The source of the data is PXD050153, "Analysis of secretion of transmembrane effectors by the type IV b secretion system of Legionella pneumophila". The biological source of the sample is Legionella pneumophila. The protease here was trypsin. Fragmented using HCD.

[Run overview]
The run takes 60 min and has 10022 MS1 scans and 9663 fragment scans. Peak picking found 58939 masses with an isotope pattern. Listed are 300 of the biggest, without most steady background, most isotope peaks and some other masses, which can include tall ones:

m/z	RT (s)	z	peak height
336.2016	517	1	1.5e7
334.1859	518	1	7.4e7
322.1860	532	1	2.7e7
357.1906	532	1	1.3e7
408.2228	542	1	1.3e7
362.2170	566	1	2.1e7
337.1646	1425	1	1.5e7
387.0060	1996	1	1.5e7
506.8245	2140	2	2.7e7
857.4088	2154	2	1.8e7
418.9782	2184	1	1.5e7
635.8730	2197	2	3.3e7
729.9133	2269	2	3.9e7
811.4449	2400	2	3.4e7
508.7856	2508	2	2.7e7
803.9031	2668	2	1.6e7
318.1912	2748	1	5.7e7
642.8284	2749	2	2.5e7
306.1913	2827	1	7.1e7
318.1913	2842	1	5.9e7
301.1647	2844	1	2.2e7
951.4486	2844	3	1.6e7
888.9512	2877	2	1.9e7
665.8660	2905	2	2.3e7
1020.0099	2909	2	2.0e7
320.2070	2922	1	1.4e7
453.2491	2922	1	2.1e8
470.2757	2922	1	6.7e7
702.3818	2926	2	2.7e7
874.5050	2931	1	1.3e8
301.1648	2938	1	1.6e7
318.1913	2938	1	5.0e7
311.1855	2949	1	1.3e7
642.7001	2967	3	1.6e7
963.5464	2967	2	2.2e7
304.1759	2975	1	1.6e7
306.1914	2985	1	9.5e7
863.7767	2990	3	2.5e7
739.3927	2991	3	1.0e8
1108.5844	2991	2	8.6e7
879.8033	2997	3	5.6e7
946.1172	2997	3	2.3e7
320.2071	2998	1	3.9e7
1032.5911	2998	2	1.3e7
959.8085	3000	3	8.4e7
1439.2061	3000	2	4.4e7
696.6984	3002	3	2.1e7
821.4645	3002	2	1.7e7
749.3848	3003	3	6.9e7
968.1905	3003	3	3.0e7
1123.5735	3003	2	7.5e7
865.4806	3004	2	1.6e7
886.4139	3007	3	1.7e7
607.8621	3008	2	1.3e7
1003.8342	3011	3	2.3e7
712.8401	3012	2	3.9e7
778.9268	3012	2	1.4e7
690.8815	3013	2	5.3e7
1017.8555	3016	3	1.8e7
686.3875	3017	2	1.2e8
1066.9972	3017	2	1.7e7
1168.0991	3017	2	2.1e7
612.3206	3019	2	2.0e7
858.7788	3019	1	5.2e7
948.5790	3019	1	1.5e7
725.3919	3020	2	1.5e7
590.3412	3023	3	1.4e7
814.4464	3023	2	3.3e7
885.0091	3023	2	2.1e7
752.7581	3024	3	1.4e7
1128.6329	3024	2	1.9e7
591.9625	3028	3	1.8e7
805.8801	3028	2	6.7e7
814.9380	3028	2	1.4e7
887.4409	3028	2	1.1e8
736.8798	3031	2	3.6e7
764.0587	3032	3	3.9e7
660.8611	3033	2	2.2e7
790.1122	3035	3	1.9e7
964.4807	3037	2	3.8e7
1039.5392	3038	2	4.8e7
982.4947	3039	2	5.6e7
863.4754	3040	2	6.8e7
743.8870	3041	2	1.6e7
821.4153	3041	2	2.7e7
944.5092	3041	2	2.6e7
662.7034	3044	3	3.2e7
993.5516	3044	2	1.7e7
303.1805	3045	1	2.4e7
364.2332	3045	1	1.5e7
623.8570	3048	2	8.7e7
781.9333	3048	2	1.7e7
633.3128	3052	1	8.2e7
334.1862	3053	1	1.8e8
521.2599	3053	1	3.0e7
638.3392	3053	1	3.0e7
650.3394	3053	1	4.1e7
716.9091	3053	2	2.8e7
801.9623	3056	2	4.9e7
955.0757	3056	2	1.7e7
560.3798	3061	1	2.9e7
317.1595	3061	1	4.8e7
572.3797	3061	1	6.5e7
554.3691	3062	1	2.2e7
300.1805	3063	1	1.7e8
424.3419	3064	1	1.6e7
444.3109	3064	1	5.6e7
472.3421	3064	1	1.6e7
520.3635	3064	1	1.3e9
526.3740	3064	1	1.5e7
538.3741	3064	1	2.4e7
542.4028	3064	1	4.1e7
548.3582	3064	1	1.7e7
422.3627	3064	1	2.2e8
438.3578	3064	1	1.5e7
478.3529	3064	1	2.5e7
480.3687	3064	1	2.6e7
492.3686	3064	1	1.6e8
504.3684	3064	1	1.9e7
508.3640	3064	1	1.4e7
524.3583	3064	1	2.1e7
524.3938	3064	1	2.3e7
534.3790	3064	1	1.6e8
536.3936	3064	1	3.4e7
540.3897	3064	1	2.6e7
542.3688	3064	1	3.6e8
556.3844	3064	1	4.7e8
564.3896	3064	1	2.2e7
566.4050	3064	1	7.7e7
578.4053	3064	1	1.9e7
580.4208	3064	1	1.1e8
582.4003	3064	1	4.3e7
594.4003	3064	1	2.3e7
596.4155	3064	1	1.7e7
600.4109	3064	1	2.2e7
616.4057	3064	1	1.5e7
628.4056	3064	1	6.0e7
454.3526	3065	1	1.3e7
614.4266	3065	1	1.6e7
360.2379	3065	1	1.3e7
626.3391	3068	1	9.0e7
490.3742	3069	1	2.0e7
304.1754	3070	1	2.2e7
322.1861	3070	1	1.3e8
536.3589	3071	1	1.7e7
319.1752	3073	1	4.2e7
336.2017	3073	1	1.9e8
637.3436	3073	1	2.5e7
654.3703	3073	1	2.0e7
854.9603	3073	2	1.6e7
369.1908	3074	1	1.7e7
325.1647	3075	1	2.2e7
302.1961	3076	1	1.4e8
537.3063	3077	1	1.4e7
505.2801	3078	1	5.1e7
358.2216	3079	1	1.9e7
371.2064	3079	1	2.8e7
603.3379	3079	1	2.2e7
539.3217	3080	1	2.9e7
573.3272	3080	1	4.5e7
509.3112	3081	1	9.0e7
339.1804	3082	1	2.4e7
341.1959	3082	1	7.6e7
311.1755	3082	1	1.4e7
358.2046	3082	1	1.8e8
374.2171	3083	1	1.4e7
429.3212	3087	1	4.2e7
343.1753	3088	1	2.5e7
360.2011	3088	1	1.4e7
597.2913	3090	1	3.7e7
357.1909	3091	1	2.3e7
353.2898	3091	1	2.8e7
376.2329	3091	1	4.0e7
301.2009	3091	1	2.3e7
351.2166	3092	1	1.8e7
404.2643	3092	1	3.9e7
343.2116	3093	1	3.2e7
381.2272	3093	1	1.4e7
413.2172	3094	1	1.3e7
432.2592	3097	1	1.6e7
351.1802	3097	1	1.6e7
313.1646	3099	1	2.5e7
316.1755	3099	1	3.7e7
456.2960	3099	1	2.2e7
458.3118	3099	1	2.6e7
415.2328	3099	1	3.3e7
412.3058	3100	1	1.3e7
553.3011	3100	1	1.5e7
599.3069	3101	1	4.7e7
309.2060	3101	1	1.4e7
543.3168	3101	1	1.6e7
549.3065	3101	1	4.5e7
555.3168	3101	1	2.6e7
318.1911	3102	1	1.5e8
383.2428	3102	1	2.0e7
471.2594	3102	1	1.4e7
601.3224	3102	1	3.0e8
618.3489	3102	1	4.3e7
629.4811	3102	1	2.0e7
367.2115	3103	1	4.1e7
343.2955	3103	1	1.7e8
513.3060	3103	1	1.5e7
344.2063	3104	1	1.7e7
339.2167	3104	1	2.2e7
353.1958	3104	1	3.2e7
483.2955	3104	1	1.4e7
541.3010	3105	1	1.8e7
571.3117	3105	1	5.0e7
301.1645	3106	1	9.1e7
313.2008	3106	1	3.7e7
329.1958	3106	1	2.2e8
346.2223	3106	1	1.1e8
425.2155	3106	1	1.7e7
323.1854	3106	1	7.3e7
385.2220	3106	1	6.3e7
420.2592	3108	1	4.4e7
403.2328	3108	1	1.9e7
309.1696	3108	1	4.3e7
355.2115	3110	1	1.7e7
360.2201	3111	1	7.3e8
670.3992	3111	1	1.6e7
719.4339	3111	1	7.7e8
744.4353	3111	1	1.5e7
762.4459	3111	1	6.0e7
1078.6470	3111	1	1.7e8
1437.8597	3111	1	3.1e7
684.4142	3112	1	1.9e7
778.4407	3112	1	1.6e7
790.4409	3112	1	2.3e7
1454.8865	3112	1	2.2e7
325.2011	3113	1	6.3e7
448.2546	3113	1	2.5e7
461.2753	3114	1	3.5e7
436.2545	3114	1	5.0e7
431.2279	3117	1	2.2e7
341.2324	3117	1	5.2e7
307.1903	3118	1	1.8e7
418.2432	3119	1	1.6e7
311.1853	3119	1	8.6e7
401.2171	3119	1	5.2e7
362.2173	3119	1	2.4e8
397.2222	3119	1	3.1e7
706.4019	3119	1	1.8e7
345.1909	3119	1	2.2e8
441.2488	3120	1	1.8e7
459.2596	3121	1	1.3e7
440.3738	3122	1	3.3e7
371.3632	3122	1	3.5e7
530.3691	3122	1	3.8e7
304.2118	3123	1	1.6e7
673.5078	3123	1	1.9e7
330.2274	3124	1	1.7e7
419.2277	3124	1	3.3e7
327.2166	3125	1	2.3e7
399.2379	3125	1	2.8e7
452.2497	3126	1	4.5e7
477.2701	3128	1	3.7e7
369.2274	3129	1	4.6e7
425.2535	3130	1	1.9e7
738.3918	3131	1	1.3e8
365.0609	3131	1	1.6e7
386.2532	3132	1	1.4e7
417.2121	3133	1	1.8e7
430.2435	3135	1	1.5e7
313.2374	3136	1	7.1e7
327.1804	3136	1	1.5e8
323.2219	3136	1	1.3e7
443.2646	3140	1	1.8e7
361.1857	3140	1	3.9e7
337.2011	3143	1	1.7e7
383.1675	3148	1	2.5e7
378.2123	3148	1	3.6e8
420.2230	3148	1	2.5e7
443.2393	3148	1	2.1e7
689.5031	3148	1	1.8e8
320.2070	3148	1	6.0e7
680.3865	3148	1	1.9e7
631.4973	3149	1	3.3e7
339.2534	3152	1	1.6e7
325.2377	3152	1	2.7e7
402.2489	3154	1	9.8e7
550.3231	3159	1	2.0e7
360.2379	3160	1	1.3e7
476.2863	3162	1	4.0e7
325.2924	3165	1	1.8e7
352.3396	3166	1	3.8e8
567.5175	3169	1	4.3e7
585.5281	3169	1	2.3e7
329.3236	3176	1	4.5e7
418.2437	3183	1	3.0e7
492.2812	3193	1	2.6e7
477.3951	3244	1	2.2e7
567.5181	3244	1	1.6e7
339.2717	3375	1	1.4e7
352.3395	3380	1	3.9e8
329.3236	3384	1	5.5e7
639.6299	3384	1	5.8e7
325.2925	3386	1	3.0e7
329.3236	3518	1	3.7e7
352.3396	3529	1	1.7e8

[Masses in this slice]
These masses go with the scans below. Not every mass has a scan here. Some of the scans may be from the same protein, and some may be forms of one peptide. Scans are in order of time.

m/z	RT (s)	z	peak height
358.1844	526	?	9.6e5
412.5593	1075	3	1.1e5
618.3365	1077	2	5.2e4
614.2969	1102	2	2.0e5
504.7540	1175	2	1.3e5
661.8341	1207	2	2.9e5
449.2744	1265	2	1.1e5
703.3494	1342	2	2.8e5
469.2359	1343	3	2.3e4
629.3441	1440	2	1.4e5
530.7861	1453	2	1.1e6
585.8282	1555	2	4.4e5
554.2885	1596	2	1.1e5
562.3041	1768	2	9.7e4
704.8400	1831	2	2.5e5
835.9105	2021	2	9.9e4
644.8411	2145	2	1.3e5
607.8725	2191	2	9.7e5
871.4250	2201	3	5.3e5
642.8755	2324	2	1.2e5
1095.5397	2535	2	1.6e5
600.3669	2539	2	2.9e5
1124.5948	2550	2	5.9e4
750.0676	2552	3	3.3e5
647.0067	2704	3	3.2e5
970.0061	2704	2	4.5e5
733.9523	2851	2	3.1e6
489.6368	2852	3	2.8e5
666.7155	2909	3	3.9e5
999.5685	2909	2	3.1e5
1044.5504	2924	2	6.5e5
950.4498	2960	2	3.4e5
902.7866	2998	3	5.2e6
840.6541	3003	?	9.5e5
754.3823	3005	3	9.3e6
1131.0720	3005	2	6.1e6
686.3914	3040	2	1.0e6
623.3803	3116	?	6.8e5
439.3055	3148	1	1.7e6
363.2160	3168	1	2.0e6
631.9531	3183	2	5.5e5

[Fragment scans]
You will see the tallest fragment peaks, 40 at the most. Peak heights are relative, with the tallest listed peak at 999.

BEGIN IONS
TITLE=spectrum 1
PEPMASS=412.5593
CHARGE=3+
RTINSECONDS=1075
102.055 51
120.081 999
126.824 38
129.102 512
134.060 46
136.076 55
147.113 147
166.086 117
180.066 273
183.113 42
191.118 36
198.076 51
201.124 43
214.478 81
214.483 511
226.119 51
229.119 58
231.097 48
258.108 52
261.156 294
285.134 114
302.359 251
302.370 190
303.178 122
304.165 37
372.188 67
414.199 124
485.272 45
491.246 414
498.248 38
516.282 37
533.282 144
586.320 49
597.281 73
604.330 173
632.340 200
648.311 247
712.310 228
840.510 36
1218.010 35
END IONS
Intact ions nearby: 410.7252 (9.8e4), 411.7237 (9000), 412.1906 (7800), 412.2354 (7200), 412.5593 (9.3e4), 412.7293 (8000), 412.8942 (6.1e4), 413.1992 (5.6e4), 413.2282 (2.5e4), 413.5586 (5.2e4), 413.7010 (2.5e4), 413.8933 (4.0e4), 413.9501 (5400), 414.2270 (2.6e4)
First choice: VKGEAFLTENK - near certain, 99%
Fragment annotation: 120.081 (F immonium), 129.102 (y1-H2O), 491.246 (y4), 261.156 (y2), 632.340 (b6), 604.330 (y5), 147.113 (y1), 372.188 (y3-H2O), 258.108 (int GEA), 102.055 (E immonium), 586.320 (y5-H2O), 485.272 (b5)

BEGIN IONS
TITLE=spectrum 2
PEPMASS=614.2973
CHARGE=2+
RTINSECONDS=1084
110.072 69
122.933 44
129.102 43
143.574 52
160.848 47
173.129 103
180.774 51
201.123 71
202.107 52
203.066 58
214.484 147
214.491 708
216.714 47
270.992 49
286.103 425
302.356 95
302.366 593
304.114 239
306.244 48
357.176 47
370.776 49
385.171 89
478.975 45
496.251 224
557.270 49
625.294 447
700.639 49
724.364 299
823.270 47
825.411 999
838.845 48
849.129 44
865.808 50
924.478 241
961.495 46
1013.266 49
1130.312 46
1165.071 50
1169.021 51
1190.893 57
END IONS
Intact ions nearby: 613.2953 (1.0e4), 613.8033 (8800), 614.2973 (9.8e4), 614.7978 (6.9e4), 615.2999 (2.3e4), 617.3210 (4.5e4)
First choice: SDTVTVEYTGR - near certain, 99%
Fragment annotation: 825.411 (y7), 625.294 (y5), 286.103 (b3-H2O), 724.364 (y6), 924.478 (y8), 304.114 (b3), 496.251 (y4), 173.129 (int TV-CO), 385.171 (b4-H2O), 201.123 (int TV), 203.066 (b2)

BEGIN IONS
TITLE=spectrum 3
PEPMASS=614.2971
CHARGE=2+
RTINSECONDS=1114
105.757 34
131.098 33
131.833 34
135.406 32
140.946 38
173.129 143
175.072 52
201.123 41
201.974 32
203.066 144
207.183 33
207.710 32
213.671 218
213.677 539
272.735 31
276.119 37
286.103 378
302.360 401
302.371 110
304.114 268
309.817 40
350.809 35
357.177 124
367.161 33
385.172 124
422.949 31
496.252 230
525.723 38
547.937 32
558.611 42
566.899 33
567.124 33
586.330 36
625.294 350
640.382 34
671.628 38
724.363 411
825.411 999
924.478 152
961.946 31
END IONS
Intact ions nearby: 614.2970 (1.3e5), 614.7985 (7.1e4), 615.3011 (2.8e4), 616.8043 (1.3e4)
Same precursor as scan 2. The peaks in common include scan 2's b2, b3, y4, y5, y6, y7 and y8.
First choice: SDTVTVEYTGR - near certain, 99%
Fragment annotation: 825.411 (y7), 724.363 (y6), 286.103 (b3-H2O), 625.294 (y5), 304.114 (b3), 496.252 (y4), 924.478 (y8), 203.066 (b2), 173.129 (int TV-CO), 385.172 (b4-H2O), 175.072 (a2), 201.123 (int TV), 276.119 (a3)

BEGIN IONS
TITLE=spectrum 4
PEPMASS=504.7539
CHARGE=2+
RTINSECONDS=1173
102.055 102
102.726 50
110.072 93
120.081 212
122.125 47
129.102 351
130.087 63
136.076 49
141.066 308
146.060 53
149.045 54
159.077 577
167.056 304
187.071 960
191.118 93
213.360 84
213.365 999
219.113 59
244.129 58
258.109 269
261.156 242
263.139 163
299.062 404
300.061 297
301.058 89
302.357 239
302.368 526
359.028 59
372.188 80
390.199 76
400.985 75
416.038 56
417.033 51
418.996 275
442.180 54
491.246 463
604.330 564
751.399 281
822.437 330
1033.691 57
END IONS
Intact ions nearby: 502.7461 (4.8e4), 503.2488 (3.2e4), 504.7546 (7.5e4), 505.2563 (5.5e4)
Compared with scan 1, this peptide measures about 227.16 Da lighter. The peaks in common include scan 1's y2, y4 and y5. Moved by the same mass: that scan's b5 to 258.109 (b3 here).
First choice: GEAFLTENK - near certain, 99%
Fragment annotation: 187.071 (b2), 159.077 (a2), 604.330 (y5), 491.246 (y4), 129.102 (y1-H2O), 822.437 (y7), 751.399 (y6), 258.109 (b3), 261.156 (y2), 120.081 (F immonium), 102.055 (E immonium), 191.118 (int AF-CO), 372.188 (y3-H2O), 390.199 (y3), 130.087 (y1-NH3), 219.113 (int AF), 244.129 (y2-NH3)

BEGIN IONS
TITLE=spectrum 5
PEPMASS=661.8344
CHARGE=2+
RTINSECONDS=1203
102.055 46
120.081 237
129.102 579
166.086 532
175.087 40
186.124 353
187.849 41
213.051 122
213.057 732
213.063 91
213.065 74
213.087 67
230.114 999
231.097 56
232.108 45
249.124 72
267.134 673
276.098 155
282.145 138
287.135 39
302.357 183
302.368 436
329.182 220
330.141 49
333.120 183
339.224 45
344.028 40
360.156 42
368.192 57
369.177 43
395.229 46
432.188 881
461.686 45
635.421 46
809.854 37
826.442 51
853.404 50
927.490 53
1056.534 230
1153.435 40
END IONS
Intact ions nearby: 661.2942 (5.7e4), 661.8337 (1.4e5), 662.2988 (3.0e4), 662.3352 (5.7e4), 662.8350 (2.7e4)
First choice: no peptide assigned

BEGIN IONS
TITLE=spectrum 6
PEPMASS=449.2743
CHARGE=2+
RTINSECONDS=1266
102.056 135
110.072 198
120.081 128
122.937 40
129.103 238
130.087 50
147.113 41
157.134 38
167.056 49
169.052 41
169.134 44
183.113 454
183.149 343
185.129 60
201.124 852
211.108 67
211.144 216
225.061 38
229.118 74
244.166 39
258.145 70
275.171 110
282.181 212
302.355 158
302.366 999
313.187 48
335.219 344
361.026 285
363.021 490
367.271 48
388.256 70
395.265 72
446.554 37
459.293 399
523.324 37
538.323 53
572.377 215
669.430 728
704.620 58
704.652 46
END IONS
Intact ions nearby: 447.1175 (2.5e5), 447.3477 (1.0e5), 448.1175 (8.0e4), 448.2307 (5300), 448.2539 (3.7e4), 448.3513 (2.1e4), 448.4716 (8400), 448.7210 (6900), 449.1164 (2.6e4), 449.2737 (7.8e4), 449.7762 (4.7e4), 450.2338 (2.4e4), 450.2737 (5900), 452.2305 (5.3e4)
First choice: EVPIAIQK - near certain, 99%
Fragment annotation: 201.124 (a2), 669.430 (y6), 459.293 (y4), 335.219 (y6^2), 183.149 (int PI-CO), 129.103 (y1-H2O), 211.144 (int PI), 572.377 (y5), 282.181 (int PIA), 102.056 (a1), 275.171 (y2), 229.118 (b2), 395.265 (int PIAI), 388.256 (y3), 258.145 (y2-NH3), 211.108 (b2-H2O), 185.129 (int IA), 130.087 (y1-NH3), 313.187 (int AIQ), 147.113 (y1), 157.134 (int IA-CO), 523.324 (int PIAIQ)

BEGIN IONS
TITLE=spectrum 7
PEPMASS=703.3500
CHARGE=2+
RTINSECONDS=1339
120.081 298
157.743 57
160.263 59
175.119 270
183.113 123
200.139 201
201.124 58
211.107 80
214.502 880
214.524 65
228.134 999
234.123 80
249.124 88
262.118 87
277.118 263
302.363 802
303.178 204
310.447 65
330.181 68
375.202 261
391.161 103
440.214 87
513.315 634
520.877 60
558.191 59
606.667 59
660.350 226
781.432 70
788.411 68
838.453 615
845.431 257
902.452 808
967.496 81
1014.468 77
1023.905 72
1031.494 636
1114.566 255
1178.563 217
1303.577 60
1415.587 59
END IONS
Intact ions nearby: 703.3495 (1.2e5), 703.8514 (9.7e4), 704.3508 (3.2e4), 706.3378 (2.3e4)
First choice: INFEGGQM(+15.99)PIQR - near certain, 99%
Fragment annotation: 228.134 (b2), 902.452 (y8), 1031.494 (y9), 513.315 (y4), 838.453 (y8-CH4SO), 120.081 (F immonium), 175.119 (y1), 277.118 (int FE), 375.202 (b3), 845.431 (y7), 1114.566 (y10-CH4SO), 660.350 (y5), 1178.563 (y10), 303.178 (y2), 200.139 (a2), 391.161 (int NFE), 249.124 (int FE-CO), 262.118 (int NF), 967.496 (y9-CH4SO), 211.107 (b2-NH3), 234.123 (int NF-CO), 1014.468 (y9-NH3), 781.432 (y7-CH4SO), 788.411 (y6)

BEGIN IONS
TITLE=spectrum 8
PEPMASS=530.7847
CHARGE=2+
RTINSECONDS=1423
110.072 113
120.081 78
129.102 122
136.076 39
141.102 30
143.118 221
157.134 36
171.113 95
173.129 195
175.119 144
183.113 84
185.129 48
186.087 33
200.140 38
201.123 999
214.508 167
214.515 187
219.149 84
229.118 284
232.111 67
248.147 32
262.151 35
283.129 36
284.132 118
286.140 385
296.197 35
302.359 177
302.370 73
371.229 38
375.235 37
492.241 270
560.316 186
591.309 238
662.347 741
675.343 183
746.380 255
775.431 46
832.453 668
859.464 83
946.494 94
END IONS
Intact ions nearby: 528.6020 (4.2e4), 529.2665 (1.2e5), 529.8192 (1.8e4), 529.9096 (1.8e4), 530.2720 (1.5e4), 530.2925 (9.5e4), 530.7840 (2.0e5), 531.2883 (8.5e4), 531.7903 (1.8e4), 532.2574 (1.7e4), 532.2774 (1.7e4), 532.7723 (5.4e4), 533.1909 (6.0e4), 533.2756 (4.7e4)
First choice: no reliable match

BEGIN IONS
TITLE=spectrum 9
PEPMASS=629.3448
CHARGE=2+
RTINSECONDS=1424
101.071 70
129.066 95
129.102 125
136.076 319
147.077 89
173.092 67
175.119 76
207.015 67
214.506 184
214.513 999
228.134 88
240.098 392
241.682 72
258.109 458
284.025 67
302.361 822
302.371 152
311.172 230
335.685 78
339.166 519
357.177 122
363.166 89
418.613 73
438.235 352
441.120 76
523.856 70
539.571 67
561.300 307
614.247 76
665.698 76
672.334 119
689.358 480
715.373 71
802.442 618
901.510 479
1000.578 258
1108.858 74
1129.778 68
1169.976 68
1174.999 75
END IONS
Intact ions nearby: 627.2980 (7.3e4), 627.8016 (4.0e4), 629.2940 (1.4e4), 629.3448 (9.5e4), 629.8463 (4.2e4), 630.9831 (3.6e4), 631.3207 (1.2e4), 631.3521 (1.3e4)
First choice: EQVVIQGTLDR - near certain, 99%
Fragment annotation: 802.442 (y7), 339.166 (b3-H2O), 689.358 (y6), 901.510 (y8), 258.109 (b2), 240.098 (b2-H2O), 438.235 (b4-H2O), 561.300 (y5), 1000.578 (y9), 357.177 (b3), 672.334 (y6-NH3), 228.134 (int QV), 175.119 (y1), 101.071 (Q immonium)

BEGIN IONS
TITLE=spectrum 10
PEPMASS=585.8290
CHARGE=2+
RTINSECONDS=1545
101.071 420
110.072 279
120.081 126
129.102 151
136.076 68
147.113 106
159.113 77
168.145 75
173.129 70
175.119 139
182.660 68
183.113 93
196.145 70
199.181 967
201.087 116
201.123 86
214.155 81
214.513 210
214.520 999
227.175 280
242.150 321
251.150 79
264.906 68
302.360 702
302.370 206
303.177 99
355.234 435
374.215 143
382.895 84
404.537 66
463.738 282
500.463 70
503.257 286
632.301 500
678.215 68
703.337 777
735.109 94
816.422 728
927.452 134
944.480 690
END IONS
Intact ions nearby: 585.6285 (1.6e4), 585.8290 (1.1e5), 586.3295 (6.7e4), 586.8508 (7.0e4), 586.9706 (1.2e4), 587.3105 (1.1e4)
First choice: LIQLAEEAGAR - near certain, 99%
Fragment annotation: 199.181 (a2), 703.337 (y7), 816.422 (y8), 944.480 (y9), 632.301 (y6), 355.234 (b3), 101.071 (Q immonium), 242.150 (int IQ), 503.257 (y5), 463.738 (y9-H2O^2), 227.175 (b2), 374.215 (y4), 175.119 (y1), 927.452 (y9-NH3), 201.087 (int AE), 303.177 (y3), 214.155 (int IQ-CO)

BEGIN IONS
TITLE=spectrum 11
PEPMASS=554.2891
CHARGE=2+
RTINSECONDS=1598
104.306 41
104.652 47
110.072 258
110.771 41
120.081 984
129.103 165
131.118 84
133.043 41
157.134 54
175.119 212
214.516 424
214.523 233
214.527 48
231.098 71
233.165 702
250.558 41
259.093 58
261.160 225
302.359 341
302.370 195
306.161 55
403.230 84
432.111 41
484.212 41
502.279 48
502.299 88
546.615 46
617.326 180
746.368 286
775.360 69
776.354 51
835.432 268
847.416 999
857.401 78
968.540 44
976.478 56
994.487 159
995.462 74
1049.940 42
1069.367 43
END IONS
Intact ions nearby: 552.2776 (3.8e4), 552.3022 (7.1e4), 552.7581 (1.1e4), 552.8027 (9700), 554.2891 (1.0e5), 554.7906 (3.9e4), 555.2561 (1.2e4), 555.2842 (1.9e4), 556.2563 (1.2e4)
First choice: LFTEDVVER - near certain, 99%
Fragment annotation: 847.416 (y7), 120.081 (F immonium), 233.165 (a2), 746.368 (y6), 261.160 (b2), 175.119 (y1), 617.326 (y5), 994.487 (y8), 502.299 (y4), 403.230 (y3), 231.098 (int TE), 976.478 (y8-H2O)

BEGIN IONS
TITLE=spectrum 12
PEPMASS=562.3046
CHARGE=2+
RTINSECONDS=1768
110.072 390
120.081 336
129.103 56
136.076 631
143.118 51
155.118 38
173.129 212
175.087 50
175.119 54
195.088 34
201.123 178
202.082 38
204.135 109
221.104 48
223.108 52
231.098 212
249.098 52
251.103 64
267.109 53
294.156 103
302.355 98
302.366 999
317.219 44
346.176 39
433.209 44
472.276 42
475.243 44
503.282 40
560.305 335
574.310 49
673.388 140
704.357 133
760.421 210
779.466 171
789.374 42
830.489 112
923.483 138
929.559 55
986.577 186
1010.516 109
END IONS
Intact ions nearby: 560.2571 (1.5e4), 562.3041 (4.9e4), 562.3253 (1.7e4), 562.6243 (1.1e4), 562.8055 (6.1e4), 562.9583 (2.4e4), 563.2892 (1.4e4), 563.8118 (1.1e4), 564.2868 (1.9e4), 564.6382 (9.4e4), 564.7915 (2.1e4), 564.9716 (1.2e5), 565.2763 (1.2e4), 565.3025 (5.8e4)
First choice: LSYSIGADLGK - near certain, 99%
Fragment annotation: 136.076 (Y immonium), 560.305 (y6), 173.129 (a2), 760.421 (y8), 201.123 (b2), 673.388 (y7), 923.483 (y9), 1010.516 (y10), 204.135 (y2), 129.103 (y1-H2O), 317.219 (y3), 433.209 (b4-H2O), 789.374 (b8-H2O), 503.282 (y5), 346.176 (b3-H2O)

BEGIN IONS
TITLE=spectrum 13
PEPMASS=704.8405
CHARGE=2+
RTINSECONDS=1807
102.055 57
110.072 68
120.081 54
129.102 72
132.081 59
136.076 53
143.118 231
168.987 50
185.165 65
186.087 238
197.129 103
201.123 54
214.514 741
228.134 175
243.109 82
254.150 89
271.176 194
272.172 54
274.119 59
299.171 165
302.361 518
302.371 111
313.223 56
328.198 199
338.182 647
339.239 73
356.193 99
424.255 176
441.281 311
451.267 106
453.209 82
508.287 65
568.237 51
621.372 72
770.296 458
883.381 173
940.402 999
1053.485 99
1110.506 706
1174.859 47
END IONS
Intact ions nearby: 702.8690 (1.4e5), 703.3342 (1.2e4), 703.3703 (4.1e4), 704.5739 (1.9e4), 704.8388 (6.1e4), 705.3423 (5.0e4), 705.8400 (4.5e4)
First choice: GAGLGIGISDDDYR - near certain, 99%
Fragment annotation: 940.402 (y8), 1110.506 (y10), 338.182 (y2), 770.296 (y6), 186.087 (b3), 328.198 (a5), 271.176 (a4), 228.134 (int GLG), 883.381 (y7), 299.171 (b4), 451.267 (b6-H2O), 1053.485 (y9), 356.193 (b5), 453.209 (y3), 621.372 (b8-H2O), 508.287 (b7-H2O), 201.123 (int IS), 136.076 (Y immonium), 568.237 (y4)

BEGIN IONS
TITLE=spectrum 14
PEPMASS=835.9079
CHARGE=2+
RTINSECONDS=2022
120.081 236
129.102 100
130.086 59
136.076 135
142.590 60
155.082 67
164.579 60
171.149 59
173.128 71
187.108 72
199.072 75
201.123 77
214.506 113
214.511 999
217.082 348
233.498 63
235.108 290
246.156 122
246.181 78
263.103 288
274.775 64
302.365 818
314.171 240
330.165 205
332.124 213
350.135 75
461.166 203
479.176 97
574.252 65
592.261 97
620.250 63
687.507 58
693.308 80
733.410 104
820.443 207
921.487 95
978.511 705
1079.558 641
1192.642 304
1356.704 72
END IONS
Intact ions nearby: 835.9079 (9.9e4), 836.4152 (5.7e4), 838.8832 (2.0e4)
First choice: DFSELTGTSSTADIVK - near certain, 99%
Fragment annotation: 978.511 (y10), 1079.558 (y11), 217.082 (int SE), 1192.642 (y12), 235.108 (a2), 263.103 (b2), 120.081 (F immonium), 332.124 (b3-H2O), 820.443 (y8), 330.165 (int SEL), 461.166 (b4-H2O), 733.410 (y7), 129.102 (y1-H2O), 479.176 (b4), 592.261 (b5), 921.487 (y9), 693.308 (b6), 246.181 (y2), 350.135 (b3), 199.072 (int SE-H2O), 574.252 (b5-H2O), 130.086 (y1-NH3)

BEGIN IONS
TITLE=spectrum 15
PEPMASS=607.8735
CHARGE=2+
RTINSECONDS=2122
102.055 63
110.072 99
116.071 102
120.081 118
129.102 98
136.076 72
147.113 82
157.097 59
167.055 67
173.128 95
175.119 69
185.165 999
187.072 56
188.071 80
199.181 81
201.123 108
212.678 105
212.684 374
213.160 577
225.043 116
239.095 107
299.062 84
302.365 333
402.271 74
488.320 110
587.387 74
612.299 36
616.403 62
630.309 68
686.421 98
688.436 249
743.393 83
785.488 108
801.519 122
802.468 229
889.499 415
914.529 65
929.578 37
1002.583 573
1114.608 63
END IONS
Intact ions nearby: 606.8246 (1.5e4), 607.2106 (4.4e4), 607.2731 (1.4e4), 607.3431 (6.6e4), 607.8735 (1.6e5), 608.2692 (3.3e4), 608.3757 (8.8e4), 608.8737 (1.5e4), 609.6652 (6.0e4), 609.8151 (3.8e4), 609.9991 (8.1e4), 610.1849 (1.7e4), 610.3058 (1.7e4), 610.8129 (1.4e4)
First choice: VILSGELTAAIK - near certain, 99%
Fragment annotation: 185.165 (a2), 213.160 (b2), 1002.583 (y10), 889.499 (y9), 802.468 (y8), 201.123 (int LS), 129.102 (y1-H2O), 173.128 (int LS-CO), 147.113 (y1), 402.271 (y4), 102.055 (E immonium), 616.403 (y6), 187.072 (int GE)

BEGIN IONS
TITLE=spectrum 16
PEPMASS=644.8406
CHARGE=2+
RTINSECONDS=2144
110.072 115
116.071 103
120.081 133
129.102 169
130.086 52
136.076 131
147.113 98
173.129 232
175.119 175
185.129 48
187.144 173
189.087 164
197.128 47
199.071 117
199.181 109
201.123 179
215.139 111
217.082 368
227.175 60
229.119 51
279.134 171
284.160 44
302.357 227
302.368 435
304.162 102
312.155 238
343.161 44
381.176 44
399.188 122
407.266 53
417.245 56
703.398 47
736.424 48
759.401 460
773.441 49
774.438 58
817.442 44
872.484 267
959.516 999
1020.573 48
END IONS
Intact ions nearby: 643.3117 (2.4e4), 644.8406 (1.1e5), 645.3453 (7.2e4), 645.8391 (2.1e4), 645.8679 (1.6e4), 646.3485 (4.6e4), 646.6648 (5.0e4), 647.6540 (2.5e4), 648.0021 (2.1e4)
First choice: DTISLDQVIER - near certain, 99%
Fragment annotation: 959.516 (y8), 759.401 (y6), 217.082 (b2), 872.484 (y7), 312.155 (b3-H2O), 173.129 (int IS-CO), 201.123 (int IS), 175.119 (y1), 187.144 (int TI-CO), 189.087 (a2), 399.188 (b4-H2O), 199.071 (b2-H2O), 215.139 (int TI), 304.162 (y2), 417.245 (y3), 229.119 (int LD), 197.128 (int TI-H2O), 343.161 (int DQV)

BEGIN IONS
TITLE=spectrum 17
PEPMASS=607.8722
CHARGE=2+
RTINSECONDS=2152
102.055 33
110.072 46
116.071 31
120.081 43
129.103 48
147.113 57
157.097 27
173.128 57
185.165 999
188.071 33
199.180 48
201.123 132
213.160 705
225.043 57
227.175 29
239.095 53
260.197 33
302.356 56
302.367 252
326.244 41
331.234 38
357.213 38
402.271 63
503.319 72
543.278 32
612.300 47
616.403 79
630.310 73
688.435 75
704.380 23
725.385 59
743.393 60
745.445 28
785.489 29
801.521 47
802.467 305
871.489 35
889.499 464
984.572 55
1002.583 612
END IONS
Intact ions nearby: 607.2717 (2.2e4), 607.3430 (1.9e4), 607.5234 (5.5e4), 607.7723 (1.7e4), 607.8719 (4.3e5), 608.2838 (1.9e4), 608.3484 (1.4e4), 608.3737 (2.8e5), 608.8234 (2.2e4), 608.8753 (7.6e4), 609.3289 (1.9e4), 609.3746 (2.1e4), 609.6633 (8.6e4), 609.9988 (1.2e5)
The same precursor as scan 15. Recurring here: scan 15's b2, y1, y4, y6, y8, y9 and y10.
First choice: VILSGELTAAIK - near certain, 99%
Fragment annotation: 185.165 (a2), 213.160 (b2), 1002.583 (y10), 889.499 (y9), 802.467 (y8), 201.123 (int LS), 616.403 (y6), 503.319 (y5), 402.271 (y4), 173.128 (int LS-CO), 147.113 (y1), 984.572 (y10-H2O), 129.103 (y1-H2O), 199.180 (int IL-CO), 326.244 (b3), 357.213 (int LTAA), 331.234 (y3), 871.489 (y9-H2O), 260.197 (y2), 102.055 (E immonium), 227.175 (int IL), 745.445 (y7)

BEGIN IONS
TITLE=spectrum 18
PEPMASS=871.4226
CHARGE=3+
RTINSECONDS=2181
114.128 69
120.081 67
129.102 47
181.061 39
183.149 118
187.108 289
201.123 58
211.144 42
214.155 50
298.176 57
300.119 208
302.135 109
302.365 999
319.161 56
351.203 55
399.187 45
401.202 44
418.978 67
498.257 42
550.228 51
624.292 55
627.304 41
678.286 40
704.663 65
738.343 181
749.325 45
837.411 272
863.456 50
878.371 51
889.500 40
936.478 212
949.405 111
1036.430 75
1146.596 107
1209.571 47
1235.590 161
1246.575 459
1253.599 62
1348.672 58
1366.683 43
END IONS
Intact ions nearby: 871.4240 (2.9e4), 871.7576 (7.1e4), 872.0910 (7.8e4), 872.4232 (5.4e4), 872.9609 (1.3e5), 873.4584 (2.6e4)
First choice: HSGLDEVVVTDTIPLSAEAQNC(+57.02)EK - very likely, 90%
Fragment annotation: 1246.575 (y11), 837.411 (b8), 936.478 (b9), 738.343 (b7), 1235.590 (b12-H2O), 949.405 (y8), 1036.430 (y9), 1253.599 (b12), 1348.672 (b13-H2O), 298.176 (int PLS), 878.371 (y7), 550.228 (y4), 129.102 (y1-H2O), 749.325 (y6), 401.202 (int LSAE), 1366.683 (b13), 498.257 (int PLSAE), 627.304 (b12^2), 678.286 (y5)

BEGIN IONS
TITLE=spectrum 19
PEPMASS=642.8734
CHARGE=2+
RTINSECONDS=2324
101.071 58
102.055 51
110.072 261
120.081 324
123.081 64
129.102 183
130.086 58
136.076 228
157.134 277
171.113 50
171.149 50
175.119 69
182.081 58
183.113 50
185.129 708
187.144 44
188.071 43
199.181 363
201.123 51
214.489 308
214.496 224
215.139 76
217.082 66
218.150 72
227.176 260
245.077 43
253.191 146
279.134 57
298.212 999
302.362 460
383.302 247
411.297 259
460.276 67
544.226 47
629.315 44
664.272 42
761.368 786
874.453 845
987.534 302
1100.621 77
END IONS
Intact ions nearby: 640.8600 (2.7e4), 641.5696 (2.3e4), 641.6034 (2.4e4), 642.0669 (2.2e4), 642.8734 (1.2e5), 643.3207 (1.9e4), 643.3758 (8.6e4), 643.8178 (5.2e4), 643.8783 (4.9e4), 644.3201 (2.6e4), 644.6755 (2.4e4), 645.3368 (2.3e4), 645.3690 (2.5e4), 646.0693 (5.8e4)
First choice: LALILGEDEIAK - near certain, 99%
Fragment annotation: 298.212 (b3), 874.453 (y8), 761.368 (y7), 185.129 (b2), 199.181 (int LI-CO), 987.534 (y9), 157.134 (a2), 227.176 (int LI), 411.297 (b4), 383.302 (a4), 129.102 (y1-H2O), 1100.621 (y10), 218.150 (y2), 460.276 (y4), 217.082 (int ED-CO), 130.086 (y1-NH3), 201.123 (y2-NH3), 102.055 (E immonium), 171.113 (int LG), 245.077 (int ED)

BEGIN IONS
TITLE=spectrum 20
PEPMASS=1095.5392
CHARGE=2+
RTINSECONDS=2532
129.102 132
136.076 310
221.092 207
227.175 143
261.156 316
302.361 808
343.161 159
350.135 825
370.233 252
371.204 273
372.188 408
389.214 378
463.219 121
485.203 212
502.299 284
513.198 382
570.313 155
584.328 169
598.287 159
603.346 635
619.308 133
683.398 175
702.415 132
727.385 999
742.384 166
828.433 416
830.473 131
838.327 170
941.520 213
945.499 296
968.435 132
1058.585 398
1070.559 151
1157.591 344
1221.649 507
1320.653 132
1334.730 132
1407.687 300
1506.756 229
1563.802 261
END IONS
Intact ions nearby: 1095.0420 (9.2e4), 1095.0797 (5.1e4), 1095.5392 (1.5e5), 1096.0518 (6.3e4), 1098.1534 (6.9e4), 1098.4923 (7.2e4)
First choice: YGEYIDNLYLDQVTIQNK isolated at M+1 - very likely, 90%
Fragment annotation: 350.135 (b3), 603.346 (y5), 1221.649 (y10), 372.188 (y3-NH3), 1058.585 (y9), 513.198 (b4), 389.214 (y3), 261.156 (y2), 136.076 (Y immonium), 945.499 (y8), 502.299 (y4), 371.204 (y3-H2O), 1563.802 (y13), 485.203 (a4), 221.092 (b2), 838.327 (b7-NH3), 343.161 (int IDN), 1334.730 (y11), 702.415 (y6), 968.435 (b8), 129.102 (y1-H2O), 830.473 (y7), 463.219 (int GEYI)

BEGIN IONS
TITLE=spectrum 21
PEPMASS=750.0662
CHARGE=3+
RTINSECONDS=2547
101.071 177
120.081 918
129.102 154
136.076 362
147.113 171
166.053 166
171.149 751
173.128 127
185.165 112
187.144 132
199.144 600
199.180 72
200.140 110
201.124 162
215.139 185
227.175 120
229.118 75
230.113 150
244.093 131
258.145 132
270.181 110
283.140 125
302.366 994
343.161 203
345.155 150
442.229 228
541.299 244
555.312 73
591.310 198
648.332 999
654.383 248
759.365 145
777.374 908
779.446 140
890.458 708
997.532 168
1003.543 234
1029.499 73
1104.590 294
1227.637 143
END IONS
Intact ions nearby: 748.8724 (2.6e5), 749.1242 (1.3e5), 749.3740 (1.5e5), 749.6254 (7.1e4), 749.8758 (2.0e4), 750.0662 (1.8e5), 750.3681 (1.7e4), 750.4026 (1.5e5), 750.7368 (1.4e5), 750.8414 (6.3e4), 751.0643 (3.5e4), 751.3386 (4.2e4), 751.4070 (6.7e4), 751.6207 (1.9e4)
First choice: VVAGDVITQNFTIIEGSTQQK - near certain, 99%
Fragment annotation: 648.332 (y6), 120.081 (F immonium), 777.374 (y7), 171.149 (a2), 890.458 (y8), 199.144 (b2), 1104.590 (y10), 654.383 (b7), 541.299 (b6), 1003.543 (y9), 442.229 (b5), 343.161 (int VAGD), 591.310 (y5), 215.139 (int IT), 101.071 (Q immonium), 147.113 (y1), 997.532 (b10), 129.102 (y1-H2O), 230.113 (int TQ), 759.365 (y7-H2O), 1227.637 (b12-H2O), 258.145 (y2-NH3), 187.144 (int IT-CO), 244.093 (int AGD), 227.175 (int II), 270.181 (b3), 199.180 (int II-CO)

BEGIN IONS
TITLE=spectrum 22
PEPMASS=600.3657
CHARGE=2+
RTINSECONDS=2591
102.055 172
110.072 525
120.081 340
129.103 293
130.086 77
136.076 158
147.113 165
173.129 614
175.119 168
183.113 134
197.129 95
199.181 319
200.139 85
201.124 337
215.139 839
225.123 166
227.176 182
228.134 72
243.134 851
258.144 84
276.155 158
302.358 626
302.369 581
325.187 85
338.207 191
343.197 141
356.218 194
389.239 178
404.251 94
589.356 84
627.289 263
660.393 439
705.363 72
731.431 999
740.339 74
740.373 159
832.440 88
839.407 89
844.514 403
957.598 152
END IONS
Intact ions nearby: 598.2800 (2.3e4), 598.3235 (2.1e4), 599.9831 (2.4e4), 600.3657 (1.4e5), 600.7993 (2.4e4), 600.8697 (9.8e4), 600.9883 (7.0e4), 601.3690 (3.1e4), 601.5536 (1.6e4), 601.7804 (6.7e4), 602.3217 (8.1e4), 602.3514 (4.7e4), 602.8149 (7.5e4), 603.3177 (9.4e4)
First choice: ELLIAASIIEK - near certain, 99%
Fragment annotation: 731.431 (y7), 243.134 (b2), 215.139 (a2), 173.129 (int SI-CO), 660.393 (y6), 844.514 (y8), 201.124 (int SI), 199.181 (int LL-CO), 129.103 (y1-H2O), 356.218 (b3), 338.207 (b3-H2O), 227.176 (int LL), 389.239 (y3), 102.055 (a1), 225.123 (b2-H2O), 147.113 (y1), 276.155 (y2), 957.598 (y9), 343.197 (int IAAS), 183.113 (int SI-H2O), 258.144 (y2-H2O), 589.356 (y5), 130.086 (y1-NH3)

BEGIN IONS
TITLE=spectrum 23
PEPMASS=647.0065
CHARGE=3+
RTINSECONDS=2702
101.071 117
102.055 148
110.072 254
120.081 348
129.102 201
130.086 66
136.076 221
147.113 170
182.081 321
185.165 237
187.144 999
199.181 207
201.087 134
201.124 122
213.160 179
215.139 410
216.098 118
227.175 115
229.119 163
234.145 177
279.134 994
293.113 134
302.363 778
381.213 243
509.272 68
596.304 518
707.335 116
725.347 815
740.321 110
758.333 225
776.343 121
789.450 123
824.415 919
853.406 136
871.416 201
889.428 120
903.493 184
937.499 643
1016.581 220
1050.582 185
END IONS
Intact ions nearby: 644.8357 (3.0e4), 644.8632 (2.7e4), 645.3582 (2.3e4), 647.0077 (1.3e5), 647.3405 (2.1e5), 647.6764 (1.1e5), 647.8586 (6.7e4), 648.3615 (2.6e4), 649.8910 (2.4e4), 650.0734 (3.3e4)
First choice: TINSGDSTLILVESQFSK - near certain, 99%
Fragment annotation: 187.144 (a2), 824.415 (y7), 725.347 (y6), 937.499 (y8), 596.304 (y5), 215.139 (b2), 120.081 (F immonium), 381.213 (y3), 185.165 (int LV-CO), 758.333 (b8-H2O), 199.181 (int LI-CO), 871.416 (b9-H2O), 129.102 (y1-H2O), 1050.582 (y9), 213.160 (int LV), 234.145 (y2), 147.113 (y1), 229.119 (int VE), 102.055 (E immonium), 201.124 (int VE-CO), 776.343 (b8), 889.428 (b9), 216.098 (int SQ), 101.071 (Q immonium), 707.335 (y6-H2O), 227.175 (int LI), 509.272 (y4), 130.086 (y1-NH3)

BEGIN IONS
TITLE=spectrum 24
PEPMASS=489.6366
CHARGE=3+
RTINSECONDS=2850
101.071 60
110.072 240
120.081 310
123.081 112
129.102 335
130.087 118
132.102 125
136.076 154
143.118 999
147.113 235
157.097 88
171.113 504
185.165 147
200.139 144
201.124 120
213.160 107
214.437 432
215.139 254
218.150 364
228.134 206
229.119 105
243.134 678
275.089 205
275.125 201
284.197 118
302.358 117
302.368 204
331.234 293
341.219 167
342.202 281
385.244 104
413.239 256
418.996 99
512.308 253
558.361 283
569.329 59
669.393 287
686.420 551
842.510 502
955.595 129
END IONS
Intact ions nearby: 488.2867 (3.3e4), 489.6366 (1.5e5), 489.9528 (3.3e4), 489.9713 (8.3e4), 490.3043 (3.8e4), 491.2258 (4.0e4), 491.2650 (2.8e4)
First choice: AVLEVLGVQNILAK - near certain, 99%
Fragment annotation: 143.118 (a2), 243.134 (int LE), 686.420 (y6), 171.113 (b2), 842.510 (y8), 218.150 (y2), 129.102 (y1-H2O), 331.234 (y3), 669.393 (y6-NH3), 558.361 (y5), 342.202 (int VLE), 413.239 (b4), 215.139 (int LE-CO), 512.308 (b5), 147.113 (y1), 228.134 (int VQ), 341.219 (int NIL), 185.165 (int VL-CO), 200.139 (y2-H2O), 955.595 (y9), 201.124 (y2-NH3), 130.087 (y1-NH3), 284.197 (b3), 213.160 (int VL), 229.119 (int EV), 385.244 (a4), 157.097 (int GV), 101.071 (Q immonium)

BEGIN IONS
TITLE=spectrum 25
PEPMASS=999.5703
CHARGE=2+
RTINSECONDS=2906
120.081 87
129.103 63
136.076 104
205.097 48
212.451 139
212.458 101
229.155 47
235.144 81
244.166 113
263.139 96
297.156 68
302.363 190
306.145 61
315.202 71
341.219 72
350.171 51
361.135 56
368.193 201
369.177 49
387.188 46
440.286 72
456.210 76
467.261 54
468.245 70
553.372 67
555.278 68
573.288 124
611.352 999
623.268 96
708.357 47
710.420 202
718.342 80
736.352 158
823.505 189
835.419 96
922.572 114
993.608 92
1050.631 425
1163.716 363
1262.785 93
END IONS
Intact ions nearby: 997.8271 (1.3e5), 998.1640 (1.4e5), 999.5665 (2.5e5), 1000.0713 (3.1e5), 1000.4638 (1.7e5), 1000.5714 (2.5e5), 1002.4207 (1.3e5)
First choice: YVSSADLVIGAVLVPGAAAPK - near certain, 99%
Fragment annotation: 611.352 (y7), 1050.631 (y12), 1163.716 (y13), 710.420 (y8), 368.193 (int PGAAA), 823.505 (y9), 736.352 (b7), 922.572 (y10), 244.166 (y2), 136.076 (Y immonium), 263.139 (b2), 835.419 (b8), 623.268 (b6), 1262.785 (y14), 993.608 (y11), 235.144 (a2), 718.342 (b7-H2O), 341.219 (int VIGA), 315.202 (y3), 297.156 (int PGAA), 129.103 (y1-H2O), 361.135 (int SSAD), 350.171 (b3), 708.357 (a7), 387.188 (int SADL)

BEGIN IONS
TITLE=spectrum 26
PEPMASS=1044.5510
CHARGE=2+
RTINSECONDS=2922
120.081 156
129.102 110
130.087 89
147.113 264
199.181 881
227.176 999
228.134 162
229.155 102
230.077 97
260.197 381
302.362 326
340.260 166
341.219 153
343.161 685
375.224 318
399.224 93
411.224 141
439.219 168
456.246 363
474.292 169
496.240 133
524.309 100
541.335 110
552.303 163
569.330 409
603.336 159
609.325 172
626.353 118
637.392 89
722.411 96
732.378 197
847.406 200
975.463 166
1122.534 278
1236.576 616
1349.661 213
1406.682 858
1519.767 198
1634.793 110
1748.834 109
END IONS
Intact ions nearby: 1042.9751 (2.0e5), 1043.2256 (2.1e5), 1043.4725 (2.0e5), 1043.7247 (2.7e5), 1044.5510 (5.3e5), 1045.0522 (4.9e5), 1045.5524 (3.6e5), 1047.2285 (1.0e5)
First choice: IILNDLGLNFQDEEVDLK - near certain, 99%
Fragment annotation: 227.176 (b2), 199.181 (a2), 1406.682 (y12), 343.161 (int LND), 1236.576 (y10), 569.330 (b5), 260.197 (y2), 456.246 (int ILND), 375.224 (y3), 1122.534 (y9), 147.113 (y1), 1349.661 (y11), 847.406 (y7), 1519.767 (y13), 732.378 (y6), 474.292 (y4), 975.463 (y8), 340.260 (b3), 552.303 (b5-NH3), 228.134 (int LN), 603.336 (y5), 120.081 (F immonium), 341.219 (int ILN), 129.102 (y1-H2O), 1634.793 (y14), 541.335 (a5), 1748.834 (y15), 230.077 (int ND), 722.411 (b7-NH3), 399.224 (int DLGL), 130.087 (y1-NH3)

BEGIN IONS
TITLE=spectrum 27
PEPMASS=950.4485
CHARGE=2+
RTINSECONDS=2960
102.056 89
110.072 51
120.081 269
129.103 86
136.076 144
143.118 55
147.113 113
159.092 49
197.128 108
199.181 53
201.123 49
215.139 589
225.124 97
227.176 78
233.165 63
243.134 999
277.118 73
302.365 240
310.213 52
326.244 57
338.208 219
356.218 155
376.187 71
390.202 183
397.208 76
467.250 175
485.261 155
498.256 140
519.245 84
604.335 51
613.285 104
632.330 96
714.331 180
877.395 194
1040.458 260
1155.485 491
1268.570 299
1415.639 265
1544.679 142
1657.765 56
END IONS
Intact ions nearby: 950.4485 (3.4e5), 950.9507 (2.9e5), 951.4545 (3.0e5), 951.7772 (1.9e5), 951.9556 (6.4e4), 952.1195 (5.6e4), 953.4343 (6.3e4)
First choice: EILEFIDYYTDTSYK - near certain, 99%
Fragment annotation: 243.134 (b2), 215.139 (a2), 1155.485 (y9), 1268.570 (y10), 120.081 (F immonium), 1415.639 (y11), 1040.458 (y8), 338.208 (b3-H2O), 877.395 (y7), 390.202 (int LEF), 714.331 (y6), 467.250 (b4-H2O), 356.218 (b3), 485.261 (b4), 136.076 (Y immonium), 1544.679 (y12), 498.256 (y4), 147.113 (y1), 613.285 (y5), 225.124 (b2-H2O), 632.330 (b5), 102.056 (a1), 129.103 (y1-H2O), 227.176 (int IL), 397.208 (y3), 277.118 (int EF), 376.187 (int FID), 1657.765 (y13), 199.181 (int IL-CO), 604.335 (a5)

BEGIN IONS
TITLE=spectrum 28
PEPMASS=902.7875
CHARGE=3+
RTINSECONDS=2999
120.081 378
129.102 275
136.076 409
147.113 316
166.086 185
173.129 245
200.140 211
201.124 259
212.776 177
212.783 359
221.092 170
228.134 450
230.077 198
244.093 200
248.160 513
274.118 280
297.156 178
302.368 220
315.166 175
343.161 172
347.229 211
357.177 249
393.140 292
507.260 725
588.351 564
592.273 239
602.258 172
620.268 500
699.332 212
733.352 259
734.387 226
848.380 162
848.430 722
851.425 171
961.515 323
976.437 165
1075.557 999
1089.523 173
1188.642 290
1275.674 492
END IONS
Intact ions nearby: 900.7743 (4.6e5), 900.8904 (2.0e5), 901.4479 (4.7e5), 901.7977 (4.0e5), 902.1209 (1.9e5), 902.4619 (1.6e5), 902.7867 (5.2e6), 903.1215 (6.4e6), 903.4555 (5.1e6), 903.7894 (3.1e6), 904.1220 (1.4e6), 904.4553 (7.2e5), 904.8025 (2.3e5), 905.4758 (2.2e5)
First choice: YGGDAGVLDQIDNLSINLNNIC(+57.02)VTK - near certain, 99%
Fragment annotation: 1075.557 (y9), 507.260 (y4), 848.430 (y7), 248.160 (y2), 620.268 (b7), 1275.674 (y11), 228.134 (int NL), 136.076 (Y immonium), 961.515 (y8), 147.113 (y1), 393.140 (b4), 1188.642 (y10), 129.102 (y1-H2O), 733.352 (b8), 201.124 (int LS), 357.177 (int LDQ), 173.129 (int LS-CO), 592.273 (a7), 734.387 (y6), 200.140 (int NL-CO), 347.229 (y3), 244.093 (int DQ), 230.077 (int DN), 297.156 (int NLS-H2O), 315.166 (int NLS), 1089.523 (b11), 343.161 (int IDN), 602.258 (b7-H2O), 221.092 (b2), 976.437 (b10), 848.380 (b9)

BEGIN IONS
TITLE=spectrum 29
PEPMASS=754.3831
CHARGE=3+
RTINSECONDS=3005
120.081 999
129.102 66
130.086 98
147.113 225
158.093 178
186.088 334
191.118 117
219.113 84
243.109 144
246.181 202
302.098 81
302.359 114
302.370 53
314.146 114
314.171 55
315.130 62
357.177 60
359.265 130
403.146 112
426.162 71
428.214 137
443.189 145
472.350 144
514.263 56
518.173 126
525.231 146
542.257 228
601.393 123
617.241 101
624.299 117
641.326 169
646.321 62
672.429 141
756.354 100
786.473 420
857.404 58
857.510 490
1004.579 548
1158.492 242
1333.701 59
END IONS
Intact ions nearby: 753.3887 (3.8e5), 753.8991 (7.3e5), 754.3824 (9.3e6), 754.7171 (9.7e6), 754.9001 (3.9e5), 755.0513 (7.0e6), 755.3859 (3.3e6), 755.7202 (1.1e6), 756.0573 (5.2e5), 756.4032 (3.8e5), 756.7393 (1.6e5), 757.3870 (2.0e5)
First choice: NAGAEVVDTADDVFANAELIVK - near certain, 99%
Fragment annotation: 120.081 (F immonium), 1004.579 (y9), 857.510 (y8), 786.473 (y7), 186.088 (b2), 1158.492 (b12), 542.257 (b6), 147.113 (y1), 246.181 (y2), 158.093 (a2), 641.326 (b7), 525.231 (b6-NH3), 443.189 (b5), 472.350 (y4), 243.109 (b3), 672.429 (y6), 428.214 (int NAEL), 359.265 (y3), 601.393 (y5), 191.118 (int FA-CO), 624.299 (b7-NH3), 314.146 (b4), 403.146 (int DTAD), 756.354 (b8), 130.086 (y1-NH3), 219.113 (int FA), 302.098 (int ADD), 426.162 (b5-NH3), 129.102 (y1-H2O), 315.130 (int NAE), 357.177 (int GAEV), 1333.701 (y12), 857.404 (b9), 514.263 (a6), 314.171 (int VVD)

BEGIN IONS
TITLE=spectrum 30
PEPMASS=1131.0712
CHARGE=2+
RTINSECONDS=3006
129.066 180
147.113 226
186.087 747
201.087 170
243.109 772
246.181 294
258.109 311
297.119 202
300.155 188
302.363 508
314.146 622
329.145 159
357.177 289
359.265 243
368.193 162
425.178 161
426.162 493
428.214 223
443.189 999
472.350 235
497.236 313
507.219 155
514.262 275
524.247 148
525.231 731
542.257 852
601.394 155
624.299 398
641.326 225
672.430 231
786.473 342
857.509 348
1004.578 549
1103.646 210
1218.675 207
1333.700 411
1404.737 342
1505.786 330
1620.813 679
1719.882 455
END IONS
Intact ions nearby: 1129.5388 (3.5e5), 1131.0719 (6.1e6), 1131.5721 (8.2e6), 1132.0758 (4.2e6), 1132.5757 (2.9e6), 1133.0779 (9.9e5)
The same neutral mass as scan 29, at another charge and at about the same time. The peaks in common include scan 29's y3, y4, y5, y6, y7, y8, y9 and y12.
First choice: NAGAEVVDTADDVFANAELIVK - near certain, 99%
Fragment annotation: 443.189 (b5), 542.257 (b6), 243.109 (b3), 186.087 (b2), 525.231 (b6-NH3), 1620.813 (y15), 314.146 (b4), 1004.578 (y9), 426.162 (b5-NH3), 1719.882 (y16), 1333.700 (y12), 624.299 (b7-NH3), 857.509 (y8), 1404.737 (y13), 786.473 (y7), 1505.786 (y14), 258.109 (int GAE), 246.181 (y2), 357.177 (int GAEV), 514.262 (a6), 359.265 (y3), 472.350 (y4), 672.430 (y6), 147.113 (y1), 641.326 (b7), 428.214 (int NAEL), 1103.646 (y10), 1218.675 (y11), 297.119 (b4-NH3), 300.155 (int AEV), 129.066 (int AG), 201.087 (int AE), 425.178 (b5-H2O), 329.145 (int AGAE), 601.394 (y5), 524.247 (b6-H2O)

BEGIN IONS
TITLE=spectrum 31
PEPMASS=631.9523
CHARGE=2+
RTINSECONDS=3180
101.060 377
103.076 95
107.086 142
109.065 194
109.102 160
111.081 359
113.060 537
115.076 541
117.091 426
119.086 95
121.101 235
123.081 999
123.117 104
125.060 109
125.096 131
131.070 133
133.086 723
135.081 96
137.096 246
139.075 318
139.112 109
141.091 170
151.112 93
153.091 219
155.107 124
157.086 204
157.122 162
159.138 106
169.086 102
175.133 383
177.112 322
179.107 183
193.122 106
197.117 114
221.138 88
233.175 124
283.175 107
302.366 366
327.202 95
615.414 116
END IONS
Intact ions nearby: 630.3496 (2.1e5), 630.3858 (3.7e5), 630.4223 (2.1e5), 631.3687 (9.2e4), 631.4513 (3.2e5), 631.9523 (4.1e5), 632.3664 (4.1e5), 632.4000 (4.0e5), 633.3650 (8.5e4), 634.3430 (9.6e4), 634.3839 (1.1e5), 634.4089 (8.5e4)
First choice: unassigned

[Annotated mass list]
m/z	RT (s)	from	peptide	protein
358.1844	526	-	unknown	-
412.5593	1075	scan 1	VKGEAFLTENK	mip
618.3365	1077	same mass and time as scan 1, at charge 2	VKGEAFLTENK	mip
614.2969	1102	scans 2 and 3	SDTVTVEYTGR	mip
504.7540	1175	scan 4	GEAFLTENK	mip
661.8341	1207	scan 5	unknown	-
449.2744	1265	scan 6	EVPIAIQK	rpsE
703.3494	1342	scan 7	INFEGGQM(+15.99)PIQR	rplO
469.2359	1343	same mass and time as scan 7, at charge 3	INFEGGQM(+15.99)PIQR	rplO
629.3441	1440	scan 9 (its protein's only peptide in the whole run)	EQVVIQGTLDR	ceaA (rests on one peptide)
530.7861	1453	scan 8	unknown	-
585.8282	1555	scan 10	LIQLAEEAGAR	fabD
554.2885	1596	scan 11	LFTEDVVER	CDP-Glycerol:Poly(Glycerophosphate) glycerophosphotransferase (Q9RDZ2)
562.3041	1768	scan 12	LSYSIGADLGK	mip
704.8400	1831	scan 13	GAGLGIGISDDDYR	ald
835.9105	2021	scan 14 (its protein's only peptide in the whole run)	DFSELTGTSSTADIVK	Chemotaxis methyl-accepting receptor HlyB-like 4HB MCP domain-containing protein (A0A133WX94) (rests on one peptide)
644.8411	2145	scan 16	DTISLDQVIER	fabD
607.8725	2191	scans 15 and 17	VILSGELTAAIK	rplO
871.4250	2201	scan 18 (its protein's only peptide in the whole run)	HSGLDEVVVTDTIPLSAEAQNC(+57.02)EK	prsA (rests on one peptide)
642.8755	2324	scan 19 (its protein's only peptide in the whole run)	LALILGEDEIAK	hisS (rests on one peptide)
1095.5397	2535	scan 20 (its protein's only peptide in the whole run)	YGEYIDNLYLDQVTIQNK isolated at M+1	Chemotaxis methyl-accepting receptor HlyB-like 4HB MCP domain-containing protein (A0A133WX94) (rests on one peptide)
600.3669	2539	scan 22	ELLIAASIIEK	yceG
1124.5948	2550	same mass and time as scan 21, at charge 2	VVAGDVITQNFTIIEGSTQQK	yceG
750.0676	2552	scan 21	VVAGDVITQNFTIIEGSTQQK	yceG
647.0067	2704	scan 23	TINSGDSTLILVESQFSK	CDP-Glycerol:Poly(Glycerophosphate) glycerophosphotransferase (Q9RDZ2)
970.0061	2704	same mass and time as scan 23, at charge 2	TINSGDSTLILVESQFSK	CDP-Glycerol:Poly(Glycerophosphate) glycerophosphotransferase (Q9RDZ2)
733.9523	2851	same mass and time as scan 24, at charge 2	AVLEVLGVQNILAK	rpsE
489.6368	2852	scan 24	AVLEVLGVQNILAK	rpsE
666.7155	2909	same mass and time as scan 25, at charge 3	YVSSADLVIGAVLVPGAAAPK	ald
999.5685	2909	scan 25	YVSSADLVIGAVLVPGAAAPK	ald
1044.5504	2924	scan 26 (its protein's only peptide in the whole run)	IILNDLGLNFQDEEVDLK	gst (rests on one peptide)
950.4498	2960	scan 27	EILEFIDYYTDTSYK	CDP-Glycerol:Poly(Glycerophosphate) glycerophosphotransferase (Q9RDZ2)
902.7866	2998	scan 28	YGGDAGVLDQIDNLSINLNNIC(+57.02)VTK	CDP-Glycerol:Poly(Glycerophosphate) glycerophosphotransferase (Q9RDZ2)
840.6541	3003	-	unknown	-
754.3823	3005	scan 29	NAGAEVVDTADDVFANAELIVK	ald
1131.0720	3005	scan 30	NAGAEVVDTADDVFANAELIVK	ald
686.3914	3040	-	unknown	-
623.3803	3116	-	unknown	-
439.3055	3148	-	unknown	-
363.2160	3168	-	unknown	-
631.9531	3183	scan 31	unknown	-

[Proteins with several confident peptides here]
- Scans 1, 2, 3, 4 and 12: 4 peptides of Outer membrane protein MIP (mip, Q70YI1). These scans cover residues 34-44, 106-116 and 144-154 of its 233 residues.
- Scans 6 and 24: 2 peptides of Small ribosomal subunit protein uS5 (rpsE, Q5ZYM6). These scans cover residues 56-63 and 114-127 of its 168 residues.
- Scans 7, 15 and 17: 2 peptides of Large ribosomal subunit protein uL15 (rplO, Q5ZYM4). These scans cover residues 48-59 and 110-121 of its 144 residues.
- Scans 10 and 16: 2 peptides of Malonyl CoA-acyl carrier protein transacylase (fabD, A0A378K8I7). These scans cover residues 180-190 and 300-310 of its 315 residues.
- Scans 11, 23, 27 and 28: 4 peptides of CDP-Glycerol:Poly(Glycerophosphate) glycerophosphotransferase (Q9RDZ2). These scans cover residues 65-89, 140-154, 168-176 and 268-285 of its 505 residues.
- Scans 13, 25, 29 and 30: 3 peptides of Alanine dehydrogenase (ald, A0A131MLB3). These scans cover residues 38-73 and 228-248 of its 373 residues.
- Scans 14 and 20: 2 peptides of Chemotaxis methyl-accepting receptor HlyB-like 4HB MCP domain-containing protein (C3928_10780, A0A133WX94). These scans cover residues 98-113 and 122-139 of its 173 residues.
- Scans 21 and 22: 2 peptides of Endolytic murein transglycosylase (yceG, A0A378K454). These scans cover residues 106-126 and 204-214 of its 332 residues.